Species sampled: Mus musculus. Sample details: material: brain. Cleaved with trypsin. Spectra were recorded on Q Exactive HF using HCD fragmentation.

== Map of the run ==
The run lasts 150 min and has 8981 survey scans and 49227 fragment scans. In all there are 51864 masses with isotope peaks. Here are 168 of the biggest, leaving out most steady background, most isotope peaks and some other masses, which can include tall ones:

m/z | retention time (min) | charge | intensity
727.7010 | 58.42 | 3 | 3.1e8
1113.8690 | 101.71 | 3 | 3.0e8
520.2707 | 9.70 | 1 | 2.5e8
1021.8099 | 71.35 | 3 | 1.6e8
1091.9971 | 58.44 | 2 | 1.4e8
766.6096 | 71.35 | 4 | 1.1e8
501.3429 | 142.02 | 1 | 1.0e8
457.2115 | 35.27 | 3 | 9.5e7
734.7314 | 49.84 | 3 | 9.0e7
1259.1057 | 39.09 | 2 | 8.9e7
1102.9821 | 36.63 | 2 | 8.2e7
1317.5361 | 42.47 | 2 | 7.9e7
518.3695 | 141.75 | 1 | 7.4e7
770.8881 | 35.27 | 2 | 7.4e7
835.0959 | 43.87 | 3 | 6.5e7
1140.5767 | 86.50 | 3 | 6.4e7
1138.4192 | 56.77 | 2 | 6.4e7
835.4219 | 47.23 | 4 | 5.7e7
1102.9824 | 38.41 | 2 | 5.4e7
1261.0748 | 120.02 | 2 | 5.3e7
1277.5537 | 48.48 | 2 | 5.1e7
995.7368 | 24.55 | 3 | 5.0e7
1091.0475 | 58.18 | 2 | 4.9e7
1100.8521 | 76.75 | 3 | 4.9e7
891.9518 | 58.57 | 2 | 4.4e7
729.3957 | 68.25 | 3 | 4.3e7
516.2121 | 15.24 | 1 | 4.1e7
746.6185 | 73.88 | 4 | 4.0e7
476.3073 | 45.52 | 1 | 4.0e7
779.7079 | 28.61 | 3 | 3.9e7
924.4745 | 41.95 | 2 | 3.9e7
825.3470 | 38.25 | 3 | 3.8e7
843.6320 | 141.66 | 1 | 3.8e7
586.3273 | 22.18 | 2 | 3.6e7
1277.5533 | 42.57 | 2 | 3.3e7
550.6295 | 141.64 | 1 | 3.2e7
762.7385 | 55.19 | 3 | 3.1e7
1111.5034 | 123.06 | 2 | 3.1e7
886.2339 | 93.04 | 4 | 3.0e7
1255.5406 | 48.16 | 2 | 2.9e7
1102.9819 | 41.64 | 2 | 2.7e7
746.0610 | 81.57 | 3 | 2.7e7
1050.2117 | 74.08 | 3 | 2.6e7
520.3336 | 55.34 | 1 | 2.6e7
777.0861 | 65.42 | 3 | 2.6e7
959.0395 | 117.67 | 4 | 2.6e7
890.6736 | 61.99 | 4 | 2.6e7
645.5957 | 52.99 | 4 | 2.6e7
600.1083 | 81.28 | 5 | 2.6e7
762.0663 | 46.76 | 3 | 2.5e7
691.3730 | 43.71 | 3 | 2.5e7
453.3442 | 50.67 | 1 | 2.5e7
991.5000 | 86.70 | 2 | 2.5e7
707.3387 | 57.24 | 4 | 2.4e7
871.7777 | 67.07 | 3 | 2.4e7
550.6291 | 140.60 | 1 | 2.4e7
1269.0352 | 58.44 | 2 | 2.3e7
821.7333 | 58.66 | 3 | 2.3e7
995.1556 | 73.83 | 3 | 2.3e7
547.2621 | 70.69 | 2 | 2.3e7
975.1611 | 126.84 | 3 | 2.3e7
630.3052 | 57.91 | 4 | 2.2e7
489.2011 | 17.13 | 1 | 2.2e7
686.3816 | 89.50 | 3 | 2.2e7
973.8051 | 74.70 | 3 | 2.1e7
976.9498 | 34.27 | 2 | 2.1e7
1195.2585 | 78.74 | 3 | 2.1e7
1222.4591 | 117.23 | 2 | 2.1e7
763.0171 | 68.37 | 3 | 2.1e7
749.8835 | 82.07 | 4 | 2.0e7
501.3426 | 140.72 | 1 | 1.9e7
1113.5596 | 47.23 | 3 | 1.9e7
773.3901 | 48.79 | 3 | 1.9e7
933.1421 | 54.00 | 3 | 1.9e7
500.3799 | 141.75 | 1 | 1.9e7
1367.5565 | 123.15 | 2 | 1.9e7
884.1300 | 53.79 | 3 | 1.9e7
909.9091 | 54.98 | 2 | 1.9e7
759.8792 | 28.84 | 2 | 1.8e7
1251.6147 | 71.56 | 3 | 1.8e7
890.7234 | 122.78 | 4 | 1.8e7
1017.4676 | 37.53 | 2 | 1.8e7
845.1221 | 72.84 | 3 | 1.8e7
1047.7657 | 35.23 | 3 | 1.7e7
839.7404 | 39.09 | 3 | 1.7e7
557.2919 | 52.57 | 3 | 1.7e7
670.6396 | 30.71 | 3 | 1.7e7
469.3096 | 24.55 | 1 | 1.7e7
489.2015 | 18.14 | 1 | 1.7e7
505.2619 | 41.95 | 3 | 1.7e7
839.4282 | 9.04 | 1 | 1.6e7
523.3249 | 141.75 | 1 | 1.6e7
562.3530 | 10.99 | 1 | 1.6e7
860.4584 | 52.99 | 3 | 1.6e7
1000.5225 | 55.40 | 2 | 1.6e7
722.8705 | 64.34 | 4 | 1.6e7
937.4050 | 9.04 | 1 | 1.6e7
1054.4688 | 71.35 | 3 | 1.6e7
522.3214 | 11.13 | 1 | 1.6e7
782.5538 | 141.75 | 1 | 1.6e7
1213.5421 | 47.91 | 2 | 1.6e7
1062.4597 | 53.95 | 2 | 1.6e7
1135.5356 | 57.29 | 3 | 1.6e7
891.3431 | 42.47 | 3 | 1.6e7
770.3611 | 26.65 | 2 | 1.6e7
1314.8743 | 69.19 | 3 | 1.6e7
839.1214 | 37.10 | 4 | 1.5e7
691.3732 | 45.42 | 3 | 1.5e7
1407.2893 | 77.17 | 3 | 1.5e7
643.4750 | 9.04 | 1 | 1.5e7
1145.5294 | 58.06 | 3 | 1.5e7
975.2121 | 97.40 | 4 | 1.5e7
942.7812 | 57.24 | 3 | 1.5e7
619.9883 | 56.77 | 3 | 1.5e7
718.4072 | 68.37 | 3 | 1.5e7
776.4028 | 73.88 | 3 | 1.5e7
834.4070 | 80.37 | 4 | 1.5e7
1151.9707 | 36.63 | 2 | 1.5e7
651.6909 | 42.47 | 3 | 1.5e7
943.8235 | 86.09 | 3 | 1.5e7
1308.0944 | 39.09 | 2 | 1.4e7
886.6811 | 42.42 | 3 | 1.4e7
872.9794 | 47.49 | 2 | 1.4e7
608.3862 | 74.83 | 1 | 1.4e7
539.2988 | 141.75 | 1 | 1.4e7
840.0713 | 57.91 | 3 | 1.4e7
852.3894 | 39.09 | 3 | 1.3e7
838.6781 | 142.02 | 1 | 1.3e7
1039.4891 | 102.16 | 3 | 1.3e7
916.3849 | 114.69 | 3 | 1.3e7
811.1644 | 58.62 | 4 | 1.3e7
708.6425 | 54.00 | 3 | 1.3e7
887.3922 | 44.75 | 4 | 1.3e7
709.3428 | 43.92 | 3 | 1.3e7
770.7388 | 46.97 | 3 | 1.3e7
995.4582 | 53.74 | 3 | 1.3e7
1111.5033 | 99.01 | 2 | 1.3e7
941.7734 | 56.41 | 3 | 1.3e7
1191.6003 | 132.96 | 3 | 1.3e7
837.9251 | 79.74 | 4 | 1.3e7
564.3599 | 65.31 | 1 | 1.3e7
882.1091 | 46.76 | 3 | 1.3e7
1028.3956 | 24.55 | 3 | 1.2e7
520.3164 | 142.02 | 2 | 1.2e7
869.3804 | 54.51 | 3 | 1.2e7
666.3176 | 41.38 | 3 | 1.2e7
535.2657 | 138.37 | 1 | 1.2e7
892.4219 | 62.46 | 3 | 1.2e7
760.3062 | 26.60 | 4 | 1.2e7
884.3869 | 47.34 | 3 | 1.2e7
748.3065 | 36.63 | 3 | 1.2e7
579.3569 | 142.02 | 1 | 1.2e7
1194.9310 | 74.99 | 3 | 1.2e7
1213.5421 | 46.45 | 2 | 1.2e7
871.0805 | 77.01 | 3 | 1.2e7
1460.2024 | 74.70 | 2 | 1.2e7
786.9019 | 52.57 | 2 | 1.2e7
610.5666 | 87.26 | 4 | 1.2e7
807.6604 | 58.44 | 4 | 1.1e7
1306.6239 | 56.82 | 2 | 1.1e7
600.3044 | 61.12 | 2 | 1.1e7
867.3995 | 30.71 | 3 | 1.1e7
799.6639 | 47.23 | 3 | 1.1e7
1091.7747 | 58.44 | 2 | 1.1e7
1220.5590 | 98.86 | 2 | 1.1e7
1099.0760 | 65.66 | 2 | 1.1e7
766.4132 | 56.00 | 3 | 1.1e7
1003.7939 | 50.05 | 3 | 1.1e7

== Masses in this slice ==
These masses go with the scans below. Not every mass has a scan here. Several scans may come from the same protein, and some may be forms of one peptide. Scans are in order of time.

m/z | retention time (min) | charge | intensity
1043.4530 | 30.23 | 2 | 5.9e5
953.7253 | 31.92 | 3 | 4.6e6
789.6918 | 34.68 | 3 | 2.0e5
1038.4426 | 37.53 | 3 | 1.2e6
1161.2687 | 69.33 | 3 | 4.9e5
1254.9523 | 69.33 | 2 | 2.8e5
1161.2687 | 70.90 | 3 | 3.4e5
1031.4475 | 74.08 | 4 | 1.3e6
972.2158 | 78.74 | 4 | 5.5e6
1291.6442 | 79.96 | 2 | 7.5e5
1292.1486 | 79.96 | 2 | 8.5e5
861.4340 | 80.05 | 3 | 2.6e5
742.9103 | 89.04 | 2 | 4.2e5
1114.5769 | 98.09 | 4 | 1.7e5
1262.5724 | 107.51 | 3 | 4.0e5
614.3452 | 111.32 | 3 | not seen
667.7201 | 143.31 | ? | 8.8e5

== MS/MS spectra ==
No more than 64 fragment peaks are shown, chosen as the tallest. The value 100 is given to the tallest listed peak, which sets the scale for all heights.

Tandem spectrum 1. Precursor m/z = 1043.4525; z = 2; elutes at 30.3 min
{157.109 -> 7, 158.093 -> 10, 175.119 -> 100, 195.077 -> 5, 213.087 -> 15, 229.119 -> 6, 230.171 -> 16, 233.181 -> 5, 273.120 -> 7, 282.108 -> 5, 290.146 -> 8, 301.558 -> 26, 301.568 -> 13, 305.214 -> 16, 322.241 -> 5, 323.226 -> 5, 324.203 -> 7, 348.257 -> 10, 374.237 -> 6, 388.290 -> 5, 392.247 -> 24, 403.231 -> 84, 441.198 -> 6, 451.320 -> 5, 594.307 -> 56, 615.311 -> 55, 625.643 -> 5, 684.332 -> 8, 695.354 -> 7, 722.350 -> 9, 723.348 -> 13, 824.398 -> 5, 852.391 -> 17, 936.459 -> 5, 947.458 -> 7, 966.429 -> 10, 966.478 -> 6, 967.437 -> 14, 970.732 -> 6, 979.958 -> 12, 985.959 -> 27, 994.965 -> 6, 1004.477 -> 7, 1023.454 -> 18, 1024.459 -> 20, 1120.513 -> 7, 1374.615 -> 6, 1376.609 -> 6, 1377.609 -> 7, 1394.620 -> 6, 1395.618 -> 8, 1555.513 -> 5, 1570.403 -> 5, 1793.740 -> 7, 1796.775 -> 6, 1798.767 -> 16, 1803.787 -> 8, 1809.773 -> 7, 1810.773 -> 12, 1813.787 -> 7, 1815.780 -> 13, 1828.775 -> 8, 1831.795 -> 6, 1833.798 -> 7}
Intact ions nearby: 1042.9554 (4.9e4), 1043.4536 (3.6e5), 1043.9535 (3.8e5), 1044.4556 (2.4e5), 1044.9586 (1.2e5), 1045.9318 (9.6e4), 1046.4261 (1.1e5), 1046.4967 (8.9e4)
Peptide: (+304.21)-SSDEENGPPSS(+79.97)PDLDR, 0.98
Source protein: Proline-rich AKT1 substrate 1 (Akt1s1, Q9D1F4)
Marked peaks: {"157.109": "y1-H2O", "158.093": "y1-NH3", "175.119": "y1", "213.087": "int. PD", "229.119": "int. DL", "273.120": "y2-NH3", "290.146": "y2", "305.214": "intact tag", "392.247": "b1", "403.231": "y3", "441.198": "int. PDLD", "594.307": "b3", "615.311": "y5", "684.332": "y6-H3PO4", "695.354": "a4", "723.348": "b4", "824.398": "a5", "852.391": "b5", "966.429": "b6", "1023.454": "b7", "1024.459": "b7 isotope", "1120.513": "b8", "1394.620": "y13-H3PO4", "1395.618": "y13-H3PO4 isotope"}

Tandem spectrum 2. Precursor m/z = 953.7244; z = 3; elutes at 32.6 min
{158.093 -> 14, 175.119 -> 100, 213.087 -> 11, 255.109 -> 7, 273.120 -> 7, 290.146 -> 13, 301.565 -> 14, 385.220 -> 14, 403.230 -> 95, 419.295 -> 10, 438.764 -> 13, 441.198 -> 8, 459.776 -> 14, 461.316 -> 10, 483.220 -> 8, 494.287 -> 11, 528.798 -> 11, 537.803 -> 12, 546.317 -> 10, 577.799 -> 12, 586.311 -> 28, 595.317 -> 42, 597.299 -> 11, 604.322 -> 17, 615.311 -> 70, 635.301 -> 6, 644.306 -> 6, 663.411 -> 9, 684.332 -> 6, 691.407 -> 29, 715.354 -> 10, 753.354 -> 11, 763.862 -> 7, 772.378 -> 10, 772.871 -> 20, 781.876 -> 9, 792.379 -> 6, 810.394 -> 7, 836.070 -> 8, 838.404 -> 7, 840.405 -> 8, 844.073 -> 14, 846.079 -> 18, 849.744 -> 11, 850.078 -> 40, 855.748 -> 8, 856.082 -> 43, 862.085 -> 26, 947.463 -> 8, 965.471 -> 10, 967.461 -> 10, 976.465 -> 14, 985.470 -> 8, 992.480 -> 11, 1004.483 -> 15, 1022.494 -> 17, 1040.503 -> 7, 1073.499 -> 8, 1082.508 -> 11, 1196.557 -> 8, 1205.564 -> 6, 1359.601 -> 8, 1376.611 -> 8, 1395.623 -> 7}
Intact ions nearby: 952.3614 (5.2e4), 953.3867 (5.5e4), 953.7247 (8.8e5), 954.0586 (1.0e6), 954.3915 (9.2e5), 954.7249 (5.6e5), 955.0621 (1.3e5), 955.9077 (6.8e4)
Compared with scan 1, this peptide measures about 773.26 Da heavier. The peaks in common include that scan's y1, y2, y3 and y5.
Peptide: (+304.21)-RTEARS(+79.97)SDEENGPPS(+79.97)S(+79.97)PDLDR, 0.65 or (+304.21)-RTEARSS(+79.97)DEENGPPS(+79.97)S(+79.97)PDLDR, 0.15 or (+304.21)-RTEARS(+79.97)S(+79.97)DEENGPPSS(+79.97)PDLDR, 0.15
Source protein: Proline-rich AKT1 substrate 1 (Akt1s1, Q9D1F4)
Marked peaks, taking the likeliest candidate: {"158.093": "y1-NH3", "175.119": "y1", "213.087": "int. PD", "273.120": "y2-NH3", "290.146": "y2", "385.220": "y3-H2O", "403.230": "y3", "441.198": "int. PDLD", "459.776": "b5++", "461.316": "b1", "494.287": "b6-H3PO4++", "537.803": "b7-H3PO4++", "595.317": "b8-H3PO4++", "597.299": "y5-H2O", "615.311": "y5", "635.301": "b8-H2O++", "644.306": "b8++", "663.411": "a3", "684.332": "y6-H3PO4", "691.407": "b3"}

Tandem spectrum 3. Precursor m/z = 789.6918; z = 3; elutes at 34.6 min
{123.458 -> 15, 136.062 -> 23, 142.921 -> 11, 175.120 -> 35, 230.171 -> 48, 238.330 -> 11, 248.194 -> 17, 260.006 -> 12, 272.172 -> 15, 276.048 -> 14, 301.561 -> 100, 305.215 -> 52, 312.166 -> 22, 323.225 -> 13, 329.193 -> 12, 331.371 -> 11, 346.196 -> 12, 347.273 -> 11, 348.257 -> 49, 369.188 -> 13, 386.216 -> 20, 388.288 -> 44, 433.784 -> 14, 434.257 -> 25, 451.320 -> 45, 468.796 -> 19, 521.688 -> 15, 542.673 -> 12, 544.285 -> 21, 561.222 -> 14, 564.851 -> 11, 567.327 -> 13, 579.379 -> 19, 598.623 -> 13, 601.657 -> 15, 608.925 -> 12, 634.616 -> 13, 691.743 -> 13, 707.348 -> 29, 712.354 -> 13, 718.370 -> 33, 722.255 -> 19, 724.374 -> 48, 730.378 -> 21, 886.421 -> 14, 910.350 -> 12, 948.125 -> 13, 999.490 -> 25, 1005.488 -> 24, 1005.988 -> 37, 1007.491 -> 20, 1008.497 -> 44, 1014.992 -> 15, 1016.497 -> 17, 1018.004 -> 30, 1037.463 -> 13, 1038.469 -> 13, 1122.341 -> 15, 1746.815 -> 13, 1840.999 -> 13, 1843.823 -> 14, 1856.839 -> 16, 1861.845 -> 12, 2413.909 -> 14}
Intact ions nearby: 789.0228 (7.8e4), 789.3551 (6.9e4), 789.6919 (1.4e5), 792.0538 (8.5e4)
Peptide: (+304.21)-EK(+304.21)S(+79.97)ES(+79.97)GGSEYGTGPGR via the M+1 peak, 0.80 or (+304.21)-EK(+304.21)SES(+79.97)GGS(+79.97)EYGTGPGR via the M+1 peak, 0.05 or other, 0.15
Source protein: Chromodomain helicase DNA binding protein 3 (Chd3, B1AR17)
Marked peaks, taking the likeliest candidate: {"175.120": "y1", "305.215": "intact tag", "312.166": "y3-NH3", "329.193": "y3", "369.188": "y4-NH3", "386.216": "y4", "433.784": "b2++", "434.257": "b1", "544.285": "y6", "707.348": "y7", "1037.463": "y11", "1038.469": "y11 isotope"}

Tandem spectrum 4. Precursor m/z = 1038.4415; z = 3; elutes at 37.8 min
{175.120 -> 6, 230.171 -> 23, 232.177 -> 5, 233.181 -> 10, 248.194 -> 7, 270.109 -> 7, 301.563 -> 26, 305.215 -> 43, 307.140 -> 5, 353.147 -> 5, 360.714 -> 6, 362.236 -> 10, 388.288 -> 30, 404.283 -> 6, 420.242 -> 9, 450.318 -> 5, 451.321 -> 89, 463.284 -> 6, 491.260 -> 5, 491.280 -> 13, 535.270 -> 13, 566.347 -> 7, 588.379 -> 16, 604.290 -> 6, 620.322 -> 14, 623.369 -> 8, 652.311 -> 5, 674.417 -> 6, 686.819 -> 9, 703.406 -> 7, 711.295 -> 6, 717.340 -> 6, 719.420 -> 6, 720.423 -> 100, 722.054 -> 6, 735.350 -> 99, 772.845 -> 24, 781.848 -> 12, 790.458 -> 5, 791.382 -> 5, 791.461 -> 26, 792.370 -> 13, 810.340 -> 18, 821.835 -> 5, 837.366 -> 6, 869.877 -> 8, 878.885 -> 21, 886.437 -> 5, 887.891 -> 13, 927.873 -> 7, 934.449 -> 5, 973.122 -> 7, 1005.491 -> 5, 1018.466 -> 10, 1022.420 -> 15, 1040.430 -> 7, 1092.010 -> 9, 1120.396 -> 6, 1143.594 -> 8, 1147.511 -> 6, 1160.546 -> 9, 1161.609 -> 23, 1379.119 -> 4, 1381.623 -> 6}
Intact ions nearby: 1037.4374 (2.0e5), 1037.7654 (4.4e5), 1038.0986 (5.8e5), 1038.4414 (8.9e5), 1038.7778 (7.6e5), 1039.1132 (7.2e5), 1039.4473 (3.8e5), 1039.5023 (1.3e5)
Peptide: (+304.21)-GEEDGPEERS(+79.97)GDET(+79.97)PGSEAPGDK(+304.21), 0.95
Source protein: Heterogeneous nuclear ribonucleoprotein U-like protein 2 (Hnrnpul2, Q00PI9)
Marked peaks: {"270.109": "int. DGP", "305.215": "intact tag", "360.714": "y4++", "362.236": "b1", "451.321": "y1", "463.284": "a2", "491.280": "b2", "566.347": "y2", "620.322": "b3", "623.369": "y3", "652.311": "b9++", "686.819": "b10-H3PO4++", "717.340": "b4-H2O", "720.423": "y4", "735.350": "b4", "772.845": "b12-H3PO4++", "791.461": "y5", "792.370": "b5", "821.835": "b12++", "837.366": "b13-H3PO4++", "927.873": "b14-H3PO4++", "1018.466": "b7", "1143.594": "y9-H2O", "1147.511": "b8", "1161.609": "y9"}

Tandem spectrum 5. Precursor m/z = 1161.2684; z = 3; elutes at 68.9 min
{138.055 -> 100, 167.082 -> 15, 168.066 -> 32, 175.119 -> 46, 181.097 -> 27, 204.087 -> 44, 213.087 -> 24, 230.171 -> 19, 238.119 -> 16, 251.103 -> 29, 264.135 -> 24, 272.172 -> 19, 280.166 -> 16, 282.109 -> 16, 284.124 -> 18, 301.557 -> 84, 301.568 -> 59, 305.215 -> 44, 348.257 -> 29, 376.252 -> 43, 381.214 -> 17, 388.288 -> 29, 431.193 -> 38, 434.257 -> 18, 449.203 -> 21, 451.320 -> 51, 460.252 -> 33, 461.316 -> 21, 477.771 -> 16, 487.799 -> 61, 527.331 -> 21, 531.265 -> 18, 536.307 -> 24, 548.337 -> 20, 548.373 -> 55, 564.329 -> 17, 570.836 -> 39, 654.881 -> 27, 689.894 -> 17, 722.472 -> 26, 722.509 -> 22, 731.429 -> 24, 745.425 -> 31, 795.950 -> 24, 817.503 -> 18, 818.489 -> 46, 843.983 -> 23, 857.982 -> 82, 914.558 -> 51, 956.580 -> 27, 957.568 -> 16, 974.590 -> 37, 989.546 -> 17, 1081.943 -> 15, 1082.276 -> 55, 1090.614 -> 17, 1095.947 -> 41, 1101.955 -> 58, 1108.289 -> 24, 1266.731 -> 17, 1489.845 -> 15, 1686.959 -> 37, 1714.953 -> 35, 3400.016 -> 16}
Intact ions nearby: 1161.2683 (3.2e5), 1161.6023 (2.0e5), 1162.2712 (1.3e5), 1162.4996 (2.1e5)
Peptide: (+304.21)-AATATRPPGPPPAPQPPS(+79.97)PAPS(+79.97)PPPRPALAR, 0.90
Source protein: Proline-rich AKT1 substrate 1 (Akt1s1, Q9D1F4)
Marked peaks: {"175.119": "y1", "305.215": "intact tag", "348.257": "a1", "376.252": "b1", "487.799": "y9++", "527.331": "y5", "548.337": "b3", "564.329": "b9++", "570.836": "y11-H3PO4++", "654.881": "y13-H3PO4++", "745.425": "b13++", "857.982": "b15++", "957.568": "y9-NH3", "974.590": "y9", "989.546": "b18-H3PO4++", "1489.845": "b13", "1686.959": "a15", "1714.953": "b15"}

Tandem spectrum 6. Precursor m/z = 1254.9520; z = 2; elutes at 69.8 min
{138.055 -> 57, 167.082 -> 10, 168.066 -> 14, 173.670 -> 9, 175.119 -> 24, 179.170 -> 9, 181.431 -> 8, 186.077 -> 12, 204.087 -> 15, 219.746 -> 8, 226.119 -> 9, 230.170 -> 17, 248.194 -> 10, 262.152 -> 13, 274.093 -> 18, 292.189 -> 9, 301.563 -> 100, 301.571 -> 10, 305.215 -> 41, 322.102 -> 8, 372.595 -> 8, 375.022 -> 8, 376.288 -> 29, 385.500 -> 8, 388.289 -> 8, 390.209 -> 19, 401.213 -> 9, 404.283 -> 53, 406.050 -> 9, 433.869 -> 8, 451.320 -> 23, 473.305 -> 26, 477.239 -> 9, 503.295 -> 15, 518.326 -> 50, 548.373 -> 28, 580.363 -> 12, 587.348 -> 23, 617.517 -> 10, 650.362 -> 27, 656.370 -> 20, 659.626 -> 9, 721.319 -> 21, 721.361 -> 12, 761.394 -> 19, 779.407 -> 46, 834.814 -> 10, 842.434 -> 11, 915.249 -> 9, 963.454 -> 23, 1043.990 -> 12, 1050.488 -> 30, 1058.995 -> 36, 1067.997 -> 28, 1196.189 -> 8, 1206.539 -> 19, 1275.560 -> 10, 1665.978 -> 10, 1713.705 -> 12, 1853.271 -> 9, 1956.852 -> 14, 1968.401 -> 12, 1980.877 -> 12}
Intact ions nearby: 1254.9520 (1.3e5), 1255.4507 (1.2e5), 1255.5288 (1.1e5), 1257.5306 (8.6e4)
Peptide: (+304.21)-VNS(+79.97)S(+79.97)GES(+79.97)GGES(+79.97)DEFLQSR, 0.98
Source protein: Eukaryotic translation initiation factor 5B (Eif5b, Q05D44)
Marked peaks: {"175.119": "y1", "262.152": "y2", "305.215": "intact tag", "376.288": "a1", "390.209": "y3", "404.283": "b1", "503.295": "y4", "518.326": "b2", "587.348": "b3-H3PO4", "650.362": "y5", "761.394": "y6-H2O", "779.407": "y6", "963.454": "y8-H3PO4", "1206.539": "y11-H3PO4"}

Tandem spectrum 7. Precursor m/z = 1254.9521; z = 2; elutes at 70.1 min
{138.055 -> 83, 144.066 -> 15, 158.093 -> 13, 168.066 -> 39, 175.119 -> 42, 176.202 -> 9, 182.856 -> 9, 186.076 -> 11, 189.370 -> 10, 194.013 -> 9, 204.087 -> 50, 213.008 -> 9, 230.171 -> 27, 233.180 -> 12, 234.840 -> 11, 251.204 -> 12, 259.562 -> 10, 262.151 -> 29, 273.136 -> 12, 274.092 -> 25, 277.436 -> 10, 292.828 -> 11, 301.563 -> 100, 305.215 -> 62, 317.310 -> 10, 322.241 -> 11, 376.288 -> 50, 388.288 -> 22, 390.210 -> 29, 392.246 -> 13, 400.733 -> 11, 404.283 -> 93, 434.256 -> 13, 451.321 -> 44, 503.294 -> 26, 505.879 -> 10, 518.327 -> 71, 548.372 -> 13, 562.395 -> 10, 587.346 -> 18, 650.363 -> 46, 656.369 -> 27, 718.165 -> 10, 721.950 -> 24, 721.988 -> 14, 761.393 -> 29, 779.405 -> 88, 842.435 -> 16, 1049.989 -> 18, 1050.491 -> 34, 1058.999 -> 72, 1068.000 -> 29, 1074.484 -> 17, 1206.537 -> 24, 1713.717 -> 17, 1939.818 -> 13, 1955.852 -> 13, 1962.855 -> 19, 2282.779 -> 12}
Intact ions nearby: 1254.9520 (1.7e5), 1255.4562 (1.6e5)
Same precursor as scan 6 and at about the same time. Shared peaks include that scan's b1, b2, y1, y2, y3, y4, y5 and y6.
Peptide: (+304.21)-VNS(+79.97)S(+79.97)GES(+79.97)GGES(+79.97)DEFLQSR, 0.98
Source protein: Eukaryotic translation initiation factor 5B (Eif5b, Q05D44)
Marked peaks: {"158.093": "y1-NH3", "175.119": "y1", "262.151": "y2", "305.215": "intact tag", "376.288": "a1", "390.210": "y3", "404.283": "b1", "503.294": "y4", "518.327": "b2", "587.346": "b3-H3PO4", "650.363": "y5", "761.393": "y6-H2O", "779.405": "y6", "1206.537": "y11-H3PO4"}

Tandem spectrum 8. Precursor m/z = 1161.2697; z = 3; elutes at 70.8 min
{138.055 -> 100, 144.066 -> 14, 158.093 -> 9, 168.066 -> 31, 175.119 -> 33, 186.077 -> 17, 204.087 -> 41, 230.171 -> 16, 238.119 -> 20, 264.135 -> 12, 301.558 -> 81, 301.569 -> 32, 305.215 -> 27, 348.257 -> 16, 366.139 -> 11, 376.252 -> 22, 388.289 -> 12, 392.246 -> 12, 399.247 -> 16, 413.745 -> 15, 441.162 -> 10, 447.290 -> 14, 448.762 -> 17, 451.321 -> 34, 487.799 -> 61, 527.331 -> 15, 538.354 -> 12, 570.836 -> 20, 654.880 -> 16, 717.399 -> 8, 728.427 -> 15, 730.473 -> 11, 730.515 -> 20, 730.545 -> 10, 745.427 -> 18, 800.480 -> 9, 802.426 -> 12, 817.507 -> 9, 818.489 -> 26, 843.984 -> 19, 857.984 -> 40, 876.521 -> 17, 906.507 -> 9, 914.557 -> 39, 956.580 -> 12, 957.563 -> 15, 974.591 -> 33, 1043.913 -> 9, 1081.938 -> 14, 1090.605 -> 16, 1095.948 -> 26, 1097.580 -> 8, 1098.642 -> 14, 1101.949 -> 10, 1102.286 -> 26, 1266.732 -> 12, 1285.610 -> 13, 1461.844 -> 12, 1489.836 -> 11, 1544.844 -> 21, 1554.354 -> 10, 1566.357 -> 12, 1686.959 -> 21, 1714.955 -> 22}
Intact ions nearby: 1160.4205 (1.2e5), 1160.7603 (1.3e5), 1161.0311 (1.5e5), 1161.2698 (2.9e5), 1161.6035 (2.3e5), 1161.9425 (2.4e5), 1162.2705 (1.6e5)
Same precursor as scan 5, but 2 min later. Shared peaks include scan 5's b13, b13++, b15, b15++, y1, y5, y9 and y9++.
Peptide: (+304.21)-AATATRPPGPPPAPQPPS(+79.97)PAPS(+79.97)PPPRPALAR, 0.90
Source protein: Proline-rich AKT1 substrate 1 (Akt1s1, Q9D1F4)
Marked peaks: {"158.093": "y1-NH3", "175.119": "y1", "305.215": "intact tag", "348.257": "a1", "376.252": "b1", "447.290": "b2", "487.799": "y9++", "527.331": "y5", "570.836": "y11-H3PO4++", "654.880": "y13-H3PO4++", "745.427": "b13++", "857.984": "b15++", "876.521": "b6", "906.507": "b16++", "957.563": "y9-NH3", "974.591": "y9", "1461.844": "a13", "1489.836": "b13", "1686.959": "a15", "1714.955": "b15"}

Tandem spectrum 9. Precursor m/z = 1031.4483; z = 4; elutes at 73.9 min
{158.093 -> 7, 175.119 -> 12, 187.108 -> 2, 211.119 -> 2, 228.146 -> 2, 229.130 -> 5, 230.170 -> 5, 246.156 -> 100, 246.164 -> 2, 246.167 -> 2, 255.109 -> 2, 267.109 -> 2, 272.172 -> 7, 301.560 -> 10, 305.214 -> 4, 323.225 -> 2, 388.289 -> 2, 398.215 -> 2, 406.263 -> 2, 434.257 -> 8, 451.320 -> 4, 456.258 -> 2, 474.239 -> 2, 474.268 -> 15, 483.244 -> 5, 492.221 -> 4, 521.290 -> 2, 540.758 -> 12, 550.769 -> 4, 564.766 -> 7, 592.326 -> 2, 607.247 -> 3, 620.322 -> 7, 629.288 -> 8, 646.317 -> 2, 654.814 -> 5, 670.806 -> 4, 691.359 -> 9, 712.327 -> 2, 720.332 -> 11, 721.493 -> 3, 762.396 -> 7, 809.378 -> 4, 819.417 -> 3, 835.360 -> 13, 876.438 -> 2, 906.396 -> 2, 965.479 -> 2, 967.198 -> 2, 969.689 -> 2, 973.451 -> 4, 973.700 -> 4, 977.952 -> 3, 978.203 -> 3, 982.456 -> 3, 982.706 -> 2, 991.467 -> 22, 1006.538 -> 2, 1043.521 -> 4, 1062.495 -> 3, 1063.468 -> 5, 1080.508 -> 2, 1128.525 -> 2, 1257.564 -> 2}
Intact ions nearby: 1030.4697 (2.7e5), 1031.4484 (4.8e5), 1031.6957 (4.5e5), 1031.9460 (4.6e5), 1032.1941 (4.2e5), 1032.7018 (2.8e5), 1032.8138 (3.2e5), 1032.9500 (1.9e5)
Peptide: (+304.21)-EGEAAGGDHET(+79.97)ES(+79.97)TSDK(+304.21)ETDIDDRYGDLDAR, 0.30 or (+304.21)-EGEAAGGDHET(+79.97)ESTS(+79.97)DK(+304.21)ETDIDDRYGDLDAR, 0.25 or (+304.21)-EGEAAGGDHET(+79.97)EST(+79.97)SDK(+304.21)ETDIDDRYGDLDAR, 0.20 or (+304.21)-EGEAAGGDHETES(+79.97)TS(+79.97)DK(+304.21)ETDIDDRYGDLDAR, 0.10 or other, 0.15
Source protein: Phosphatidate cytidylyltransferase 1 (Cds1, P98191)
Marked peaks, taking the likeliest candidate: {"158.093": "y1-NH3", "175.119": "y1", "228.146": "y2-H2O", "229.130": "y2-NH3", "246.156": "y2", "267.109": "int. HE", "305.214": "intact tag", "406.263": "a1", "434.257": "b1", "456.258": "y4-H2O", "474.239": "y8-H2O++", "474.268": "y4", "483.244": "y8++", "492.221": "int. DRYG", "540.758": "y9++", "564.766": "b9++", "592.326": "a3", "620.322": "b3", "629.288": "b10++", "646.317": "y6", "654.814": "y11++", "670.806": "b11-H3PO4++", "691.359": "b4", "712.327": "y12++", "762.396": "b5", "809.378": "y7", "819.417": "b6", "876.438": "b7", "965.479": "y8", "973.451": "b8-H2O", "991.467": "b8", "1043.521": "y15++", "1062.495": "y9-H2O", "1080.508": "y9", "1128.525": "b9", "1257.564": "b10"}

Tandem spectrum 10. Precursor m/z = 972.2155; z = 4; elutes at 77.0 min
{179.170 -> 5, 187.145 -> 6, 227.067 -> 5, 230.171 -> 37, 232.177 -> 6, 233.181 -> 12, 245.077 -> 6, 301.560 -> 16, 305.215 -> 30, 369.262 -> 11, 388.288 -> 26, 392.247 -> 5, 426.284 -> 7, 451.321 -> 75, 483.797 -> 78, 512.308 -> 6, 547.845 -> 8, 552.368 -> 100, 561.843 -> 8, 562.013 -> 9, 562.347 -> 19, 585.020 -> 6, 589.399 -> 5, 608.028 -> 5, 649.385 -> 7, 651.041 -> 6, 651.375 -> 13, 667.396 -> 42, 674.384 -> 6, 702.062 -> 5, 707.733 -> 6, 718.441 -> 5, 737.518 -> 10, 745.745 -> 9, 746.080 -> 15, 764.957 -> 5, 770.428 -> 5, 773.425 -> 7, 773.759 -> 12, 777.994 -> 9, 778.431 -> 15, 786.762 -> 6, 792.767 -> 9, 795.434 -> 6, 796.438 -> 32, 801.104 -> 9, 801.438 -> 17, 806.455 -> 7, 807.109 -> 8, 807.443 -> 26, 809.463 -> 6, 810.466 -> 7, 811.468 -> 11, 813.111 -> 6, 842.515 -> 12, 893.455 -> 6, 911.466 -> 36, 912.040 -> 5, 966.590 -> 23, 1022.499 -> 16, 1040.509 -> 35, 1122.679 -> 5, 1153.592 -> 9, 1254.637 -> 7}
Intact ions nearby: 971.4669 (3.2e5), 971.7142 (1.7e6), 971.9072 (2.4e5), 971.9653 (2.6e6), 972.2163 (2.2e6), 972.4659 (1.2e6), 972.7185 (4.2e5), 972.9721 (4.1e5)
Peptide: (+304.21)-K(+304.21)NDMDEPPPLDY(+79.97)GS(+79.97)GEDDGK(+304.21)SDK(+304.21), 0.35 or (+304.21)-K(+304.21)NDMDEPPPLDYGS(+79.97)GEDDGK(+304.21)S(+79.97)DK(+304.21), 0.15 or (+304.21)-K(+304.21)NDMDEPPPLDY(+79.97)GSGEDDGK(+304.21)S(+79.97)DK(+304.21), 0.10 or other, 0.40
Source protein: Chromodomain helicase DNA binding protein 3 (Chd3, B1AR17), if the peptide is right
Marked peaks, taking the likeliest candidate: {"305.215": "intact tag", "369.262": "b1++", "426.284": "b2++", "451.321": "y1", "483.797": "b3++", "737.518": "b1", "966.590": "b3"}

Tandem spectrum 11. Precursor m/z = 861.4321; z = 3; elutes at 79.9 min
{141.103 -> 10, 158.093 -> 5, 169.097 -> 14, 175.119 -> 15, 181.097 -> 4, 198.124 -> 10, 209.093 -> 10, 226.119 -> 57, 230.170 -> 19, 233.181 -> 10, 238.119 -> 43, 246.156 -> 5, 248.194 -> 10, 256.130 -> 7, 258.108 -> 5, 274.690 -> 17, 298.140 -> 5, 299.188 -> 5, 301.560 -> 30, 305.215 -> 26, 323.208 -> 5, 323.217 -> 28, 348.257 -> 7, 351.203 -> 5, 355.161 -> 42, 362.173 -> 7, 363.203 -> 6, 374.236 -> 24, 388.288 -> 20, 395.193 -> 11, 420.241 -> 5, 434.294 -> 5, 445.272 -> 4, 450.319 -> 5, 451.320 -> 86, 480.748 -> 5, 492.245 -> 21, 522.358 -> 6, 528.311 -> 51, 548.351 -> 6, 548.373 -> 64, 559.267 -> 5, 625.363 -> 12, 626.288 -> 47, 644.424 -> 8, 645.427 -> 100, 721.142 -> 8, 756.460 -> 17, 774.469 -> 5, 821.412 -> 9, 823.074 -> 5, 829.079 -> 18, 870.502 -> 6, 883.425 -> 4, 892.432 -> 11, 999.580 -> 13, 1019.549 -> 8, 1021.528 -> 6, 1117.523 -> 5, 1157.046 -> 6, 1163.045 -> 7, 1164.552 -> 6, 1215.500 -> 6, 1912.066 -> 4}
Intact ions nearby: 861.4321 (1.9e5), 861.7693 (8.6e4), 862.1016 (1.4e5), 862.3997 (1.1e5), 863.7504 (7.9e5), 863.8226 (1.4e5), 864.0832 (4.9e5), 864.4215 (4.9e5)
Peptide: (+304.21)-S(+79.97)AT(+79.97)PPPAEPASLPQEPPK(+304.21), 0.90
Source protein: Ras GTPase-activating protein-binding protein 2 (G3bp2, P97379)
Marked peaks: {"238.119": "int. PAS-H2O", "256.130": "int. PAS", "274.690": "y2++", "298.140": "int. PAE", "305.215": "intact tag", "323.217": "y3++", "355.161": "int. PQE", "363.203": "int. PPPA", "395.193": "int. PPAE", "434.294": "y1-NH3", "445.272": "b2-H3PO4", "451.320": "y1", "492.245": "int. PPPAE", "548.373": "y2", "626.288": "b3-H3PO4", "645.427": "y3", "756.460": "y4-H2O", "774.469": "y4", "999.580": "y6", "1117.523": "b8-H3PO4", "1215.500": "b8"}

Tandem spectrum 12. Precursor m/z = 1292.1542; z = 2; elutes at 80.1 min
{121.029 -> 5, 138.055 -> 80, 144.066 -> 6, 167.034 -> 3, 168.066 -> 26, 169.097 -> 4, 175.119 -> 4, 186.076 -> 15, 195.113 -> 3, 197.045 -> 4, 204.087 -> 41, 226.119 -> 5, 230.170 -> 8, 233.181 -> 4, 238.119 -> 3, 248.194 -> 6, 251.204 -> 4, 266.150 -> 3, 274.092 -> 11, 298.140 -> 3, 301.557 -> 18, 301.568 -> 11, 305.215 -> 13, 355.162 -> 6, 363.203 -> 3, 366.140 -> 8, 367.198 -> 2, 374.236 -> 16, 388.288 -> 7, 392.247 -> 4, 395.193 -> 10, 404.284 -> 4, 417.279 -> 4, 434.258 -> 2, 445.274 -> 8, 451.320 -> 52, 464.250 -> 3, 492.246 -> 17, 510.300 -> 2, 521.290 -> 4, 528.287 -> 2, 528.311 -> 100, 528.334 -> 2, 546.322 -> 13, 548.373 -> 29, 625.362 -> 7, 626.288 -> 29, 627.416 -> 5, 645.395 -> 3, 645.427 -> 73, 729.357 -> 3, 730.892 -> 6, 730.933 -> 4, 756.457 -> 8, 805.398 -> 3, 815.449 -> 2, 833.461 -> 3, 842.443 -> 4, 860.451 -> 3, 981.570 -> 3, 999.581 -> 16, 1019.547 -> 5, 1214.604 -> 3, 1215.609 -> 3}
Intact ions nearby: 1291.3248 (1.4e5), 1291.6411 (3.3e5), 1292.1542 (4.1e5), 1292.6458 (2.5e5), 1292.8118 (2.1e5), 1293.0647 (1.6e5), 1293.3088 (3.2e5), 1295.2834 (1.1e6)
Peptide: (+304.21)-S(+79.97)ATPPPAEPAS(+79.97)LPQEPPK(+304.21) via the M+1 peak, 0.45 or (+304.21)-SAT(+79.97)PPPAEPAS(+79.97)LPQEPPK(+304.21) via the M+1 peak, 0.30 or (+304.21)-S(+79.97)AT(+79.97)PPPAEPASLPQEPPK(+304.21) via the M+1 peak, 0.10 or other, 0.15
Source protein: Ras GTPase-activating protein-binding protein 2 (G3bp2, P97379)
Marked peaks, taking the likeliest candidate: {"266.150": "int. PPA", "298.140": "int. PAE", "305.215": "intact tag", "355.162": "int. PQE", "363.203": "int. PPPA", "367.198": "int. ATPP", "395.193": "int. PPAE", "445.274": "b2-H3PO4", "451.320": "y1", "492.246": "int. PPPAE", "546.322": "b3-H3PO4", "548.373": "y2", "626.288": "b3-H2O", "627.416": "y3-H2O", "645.427": "y3", "756.457": "y4-H2O", "981.570": "y6-H2O", "999.581": "y6"}

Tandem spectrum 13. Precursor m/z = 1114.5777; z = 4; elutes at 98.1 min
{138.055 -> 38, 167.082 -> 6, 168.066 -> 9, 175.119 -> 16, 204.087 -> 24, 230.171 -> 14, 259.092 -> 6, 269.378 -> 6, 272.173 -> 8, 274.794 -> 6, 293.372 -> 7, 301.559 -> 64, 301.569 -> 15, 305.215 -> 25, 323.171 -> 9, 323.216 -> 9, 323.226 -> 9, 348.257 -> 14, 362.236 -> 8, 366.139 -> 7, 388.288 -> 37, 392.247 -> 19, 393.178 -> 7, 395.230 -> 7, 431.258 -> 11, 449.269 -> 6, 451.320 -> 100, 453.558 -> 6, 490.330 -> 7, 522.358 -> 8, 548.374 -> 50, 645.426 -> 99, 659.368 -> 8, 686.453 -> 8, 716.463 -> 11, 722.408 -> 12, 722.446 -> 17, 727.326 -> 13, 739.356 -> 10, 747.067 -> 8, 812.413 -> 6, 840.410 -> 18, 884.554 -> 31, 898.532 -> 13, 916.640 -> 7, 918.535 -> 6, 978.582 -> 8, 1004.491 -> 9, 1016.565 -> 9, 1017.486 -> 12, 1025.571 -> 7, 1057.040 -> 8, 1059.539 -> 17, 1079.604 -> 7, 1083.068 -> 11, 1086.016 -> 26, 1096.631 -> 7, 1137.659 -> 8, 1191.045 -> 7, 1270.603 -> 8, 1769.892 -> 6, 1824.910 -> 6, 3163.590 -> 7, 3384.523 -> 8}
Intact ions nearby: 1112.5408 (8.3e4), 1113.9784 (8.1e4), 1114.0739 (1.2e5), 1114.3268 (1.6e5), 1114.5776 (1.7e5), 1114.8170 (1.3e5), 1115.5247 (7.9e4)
Peptide: (+304.21)-GS(+79.97)IDREDGSFQGPTGNQHIYQPVGK(+304.21)PDPAAPPK(+304.21) via the M+2 peak, 0.75 or (+304.21)-GSIDREDGSFQGPT(+79.97)GNQHIYQPVGK(+304.21)PDPAAPPK(+304.21) via the M+2 peak, 0.05 or (+304.21)-GSIDREDGS(+79.97)FQGPTGNQHIYQPVGK(+304.21)PDPAAPPK(+304.21) via the M+2 peak, 0.05 or other, 0.15
Source protein: Focal adhesion kinase 1 (Ptk2, P34152)
Marked peaks, taking the likeliest candidate: {"305.215": "intact tag", "323.216": "y3++", "362.236": "b1", "431.258": "b2-H3PO4", "451.320": "y1", "548.374": "y2", "645.426": "y3", "659.368": "b4-H3PO4", "686.453": "int. PVGK(+304.21)", "716.463": "y4", "884.554": "y6", "898.532": "int. PVGK(+304.21)PD", "1059.539": "b7-H3PO4", "1079.604": "y8-NH3", "1096.631": "y8", "1191.045": "b19++"}

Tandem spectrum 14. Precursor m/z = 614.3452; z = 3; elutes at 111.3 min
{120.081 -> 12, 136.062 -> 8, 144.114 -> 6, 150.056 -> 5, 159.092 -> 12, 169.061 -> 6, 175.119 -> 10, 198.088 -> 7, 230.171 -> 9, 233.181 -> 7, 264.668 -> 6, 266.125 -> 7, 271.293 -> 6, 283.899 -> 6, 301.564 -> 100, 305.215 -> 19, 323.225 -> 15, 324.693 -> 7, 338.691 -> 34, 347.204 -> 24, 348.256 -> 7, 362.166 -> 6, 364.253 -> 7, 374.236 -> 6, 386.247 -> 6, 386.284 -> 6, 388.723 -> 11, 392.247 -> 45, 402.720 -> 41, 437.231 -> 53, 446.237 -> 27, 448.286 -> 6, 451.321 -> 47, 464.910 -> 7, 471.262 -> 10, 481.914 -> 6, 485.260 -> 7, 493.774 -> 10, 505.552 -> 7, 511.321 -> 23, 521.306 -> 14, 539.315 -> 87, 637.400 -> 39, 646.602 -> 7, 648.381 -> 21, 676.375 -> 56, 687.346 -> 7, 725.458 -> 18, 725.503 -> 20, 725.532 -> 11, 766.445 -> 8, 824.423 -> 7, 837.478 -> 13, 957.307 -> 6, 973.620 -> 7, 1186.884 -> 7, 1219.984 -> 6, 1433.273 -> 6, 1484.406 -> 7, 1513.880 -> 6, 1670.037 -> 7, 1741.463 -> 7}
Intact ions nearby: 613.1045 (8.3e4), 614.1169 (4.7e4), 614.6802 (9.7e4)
Peptide: (+304.21)-SFHQSLAEWK(+304.21), 0.99
Source protein: Sodium/potassium-transporting ATPase subunit beta-3 (Atp1b3, P97370)
Marked peaks: {"120.081": "imm F", "159.092": "imm W", "266.125": "int. HQ", "305.215": "intact tag", "338.691": "b3++", "364.253": "a1", "392.247": "b1", "402.720": "b4++", "437.231": "b5-H2O++", "446.237": "b5++", "451.321": "y1", "493.774": "b6-H2O++", "511.321": "a2", "521.306": "b2-H2O", "539.315": "b2", "637.400": "y2", "648.381": "a3", "676.375": "b3", "687.346": "b9-NH3++", "766.445": "y3", "837.478": "y4"}

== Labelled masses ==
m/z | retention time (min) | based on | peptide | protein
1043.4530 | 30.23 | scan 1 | (+304.21)-SSDEENGPPSS(+79.97)PDLDR | Akt1s1
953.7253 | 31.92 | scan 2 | (+304.21)-RTEARS(+79.97)SDEENGPPS(+79.97)S(+79.97)PDLDR (site uncertain) | Akt1s1
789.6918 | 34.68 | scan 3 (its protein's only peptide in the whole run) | (+304.21)-EK(+304.21)S(+79.97)ES(+79.97)GGSEYGTGPGR via the M+1 peak (site uncertain) | Chd3 (rests on one peptide)
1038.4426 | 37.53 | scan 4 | (+304.21)-GEEDGPEERS(+79.97)GDET(+79.97)PGSEAPGDK(+304.21) | Hnrnpul2
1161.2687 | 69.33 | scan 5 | (+304.21)-AATATRPPGPPPAPQPPS(+79.97)PAPS(+79.97)PPPRPALAR | Akt1s1
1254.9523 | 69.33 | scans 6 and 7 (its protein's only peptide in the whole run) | (+304.21)-VNS(+79.97)S(+79.97)GES(+79.97)GGES(+79.97)DEFLQSR | Eif5b (rests on one peptide)
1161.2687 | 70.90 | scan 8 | (+304.21)-AATATRPPGPPPAPQPPS(+79.97)PAPS(+79.97)PPPRPALAR | Akt1s1
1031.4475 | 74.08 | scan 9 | (+304.21)-EGEAAGGDHET(+79.97)ES(+79.97)TSDK(+304.21)ETDIDDRYGDLDAR (site uncertain) | Cds1
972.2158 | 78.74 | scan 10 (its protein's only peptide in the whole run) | (+304.21)-K(+304.21)NDMDEPPPLDY(+79.97)GS(+79.97)GEDDGK(+304.21)SDK(+304.21) (only a guess) | Chd3, if the peptide is right (rests on one peptide)
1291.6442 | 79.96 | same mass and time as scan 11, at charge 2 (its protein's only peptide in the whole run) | (+304.21)-S(+79.97)AT(+79.97)PPPAEPASLPQEPPK(+304.21) | G3bp2 (rests on one peptide)
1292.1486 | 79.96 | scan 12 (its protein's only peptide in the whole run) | (+304.21)-S(+79.97)ATPPPAEPAS(+79.97)LPQEPPK(+304.21) via the M+1 peak (site uncertain) | G3bp2 (rests on one peptide)
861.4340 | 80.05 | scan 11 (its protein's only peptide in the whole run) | (+304.21)-S(+79.97)AT(+79.97)PPPAEPASLPQEPPK(+304.21) | G3bp2 (rests on one peptide)
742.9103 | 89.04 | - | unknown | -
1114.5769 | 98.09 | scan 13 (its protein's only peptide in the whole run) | (+304.21)-GS(+79.97)IDREDGSFQGPTGNQHIYQPVGK(+304.21)PDPAAPPK(+304.21) via the M+2 peak (site uncertain) | Ptk2 (rests on one peptide)
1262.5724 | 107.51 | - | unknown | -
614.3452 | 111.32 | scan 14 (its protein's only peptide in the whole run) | (+304.21)-SFHQSLAEWK(+304.21) | Atp1b3 (rests on one peptide)
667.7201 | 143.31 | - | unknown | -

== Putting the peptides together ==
- Scans 1, 2, 5 and 8: 3 peptides of Proline-rich AKT1 substrate 1 (Akt1s1, Q9D1F4). These scans cover residues 71-101 and 198-218 of its 257 residues.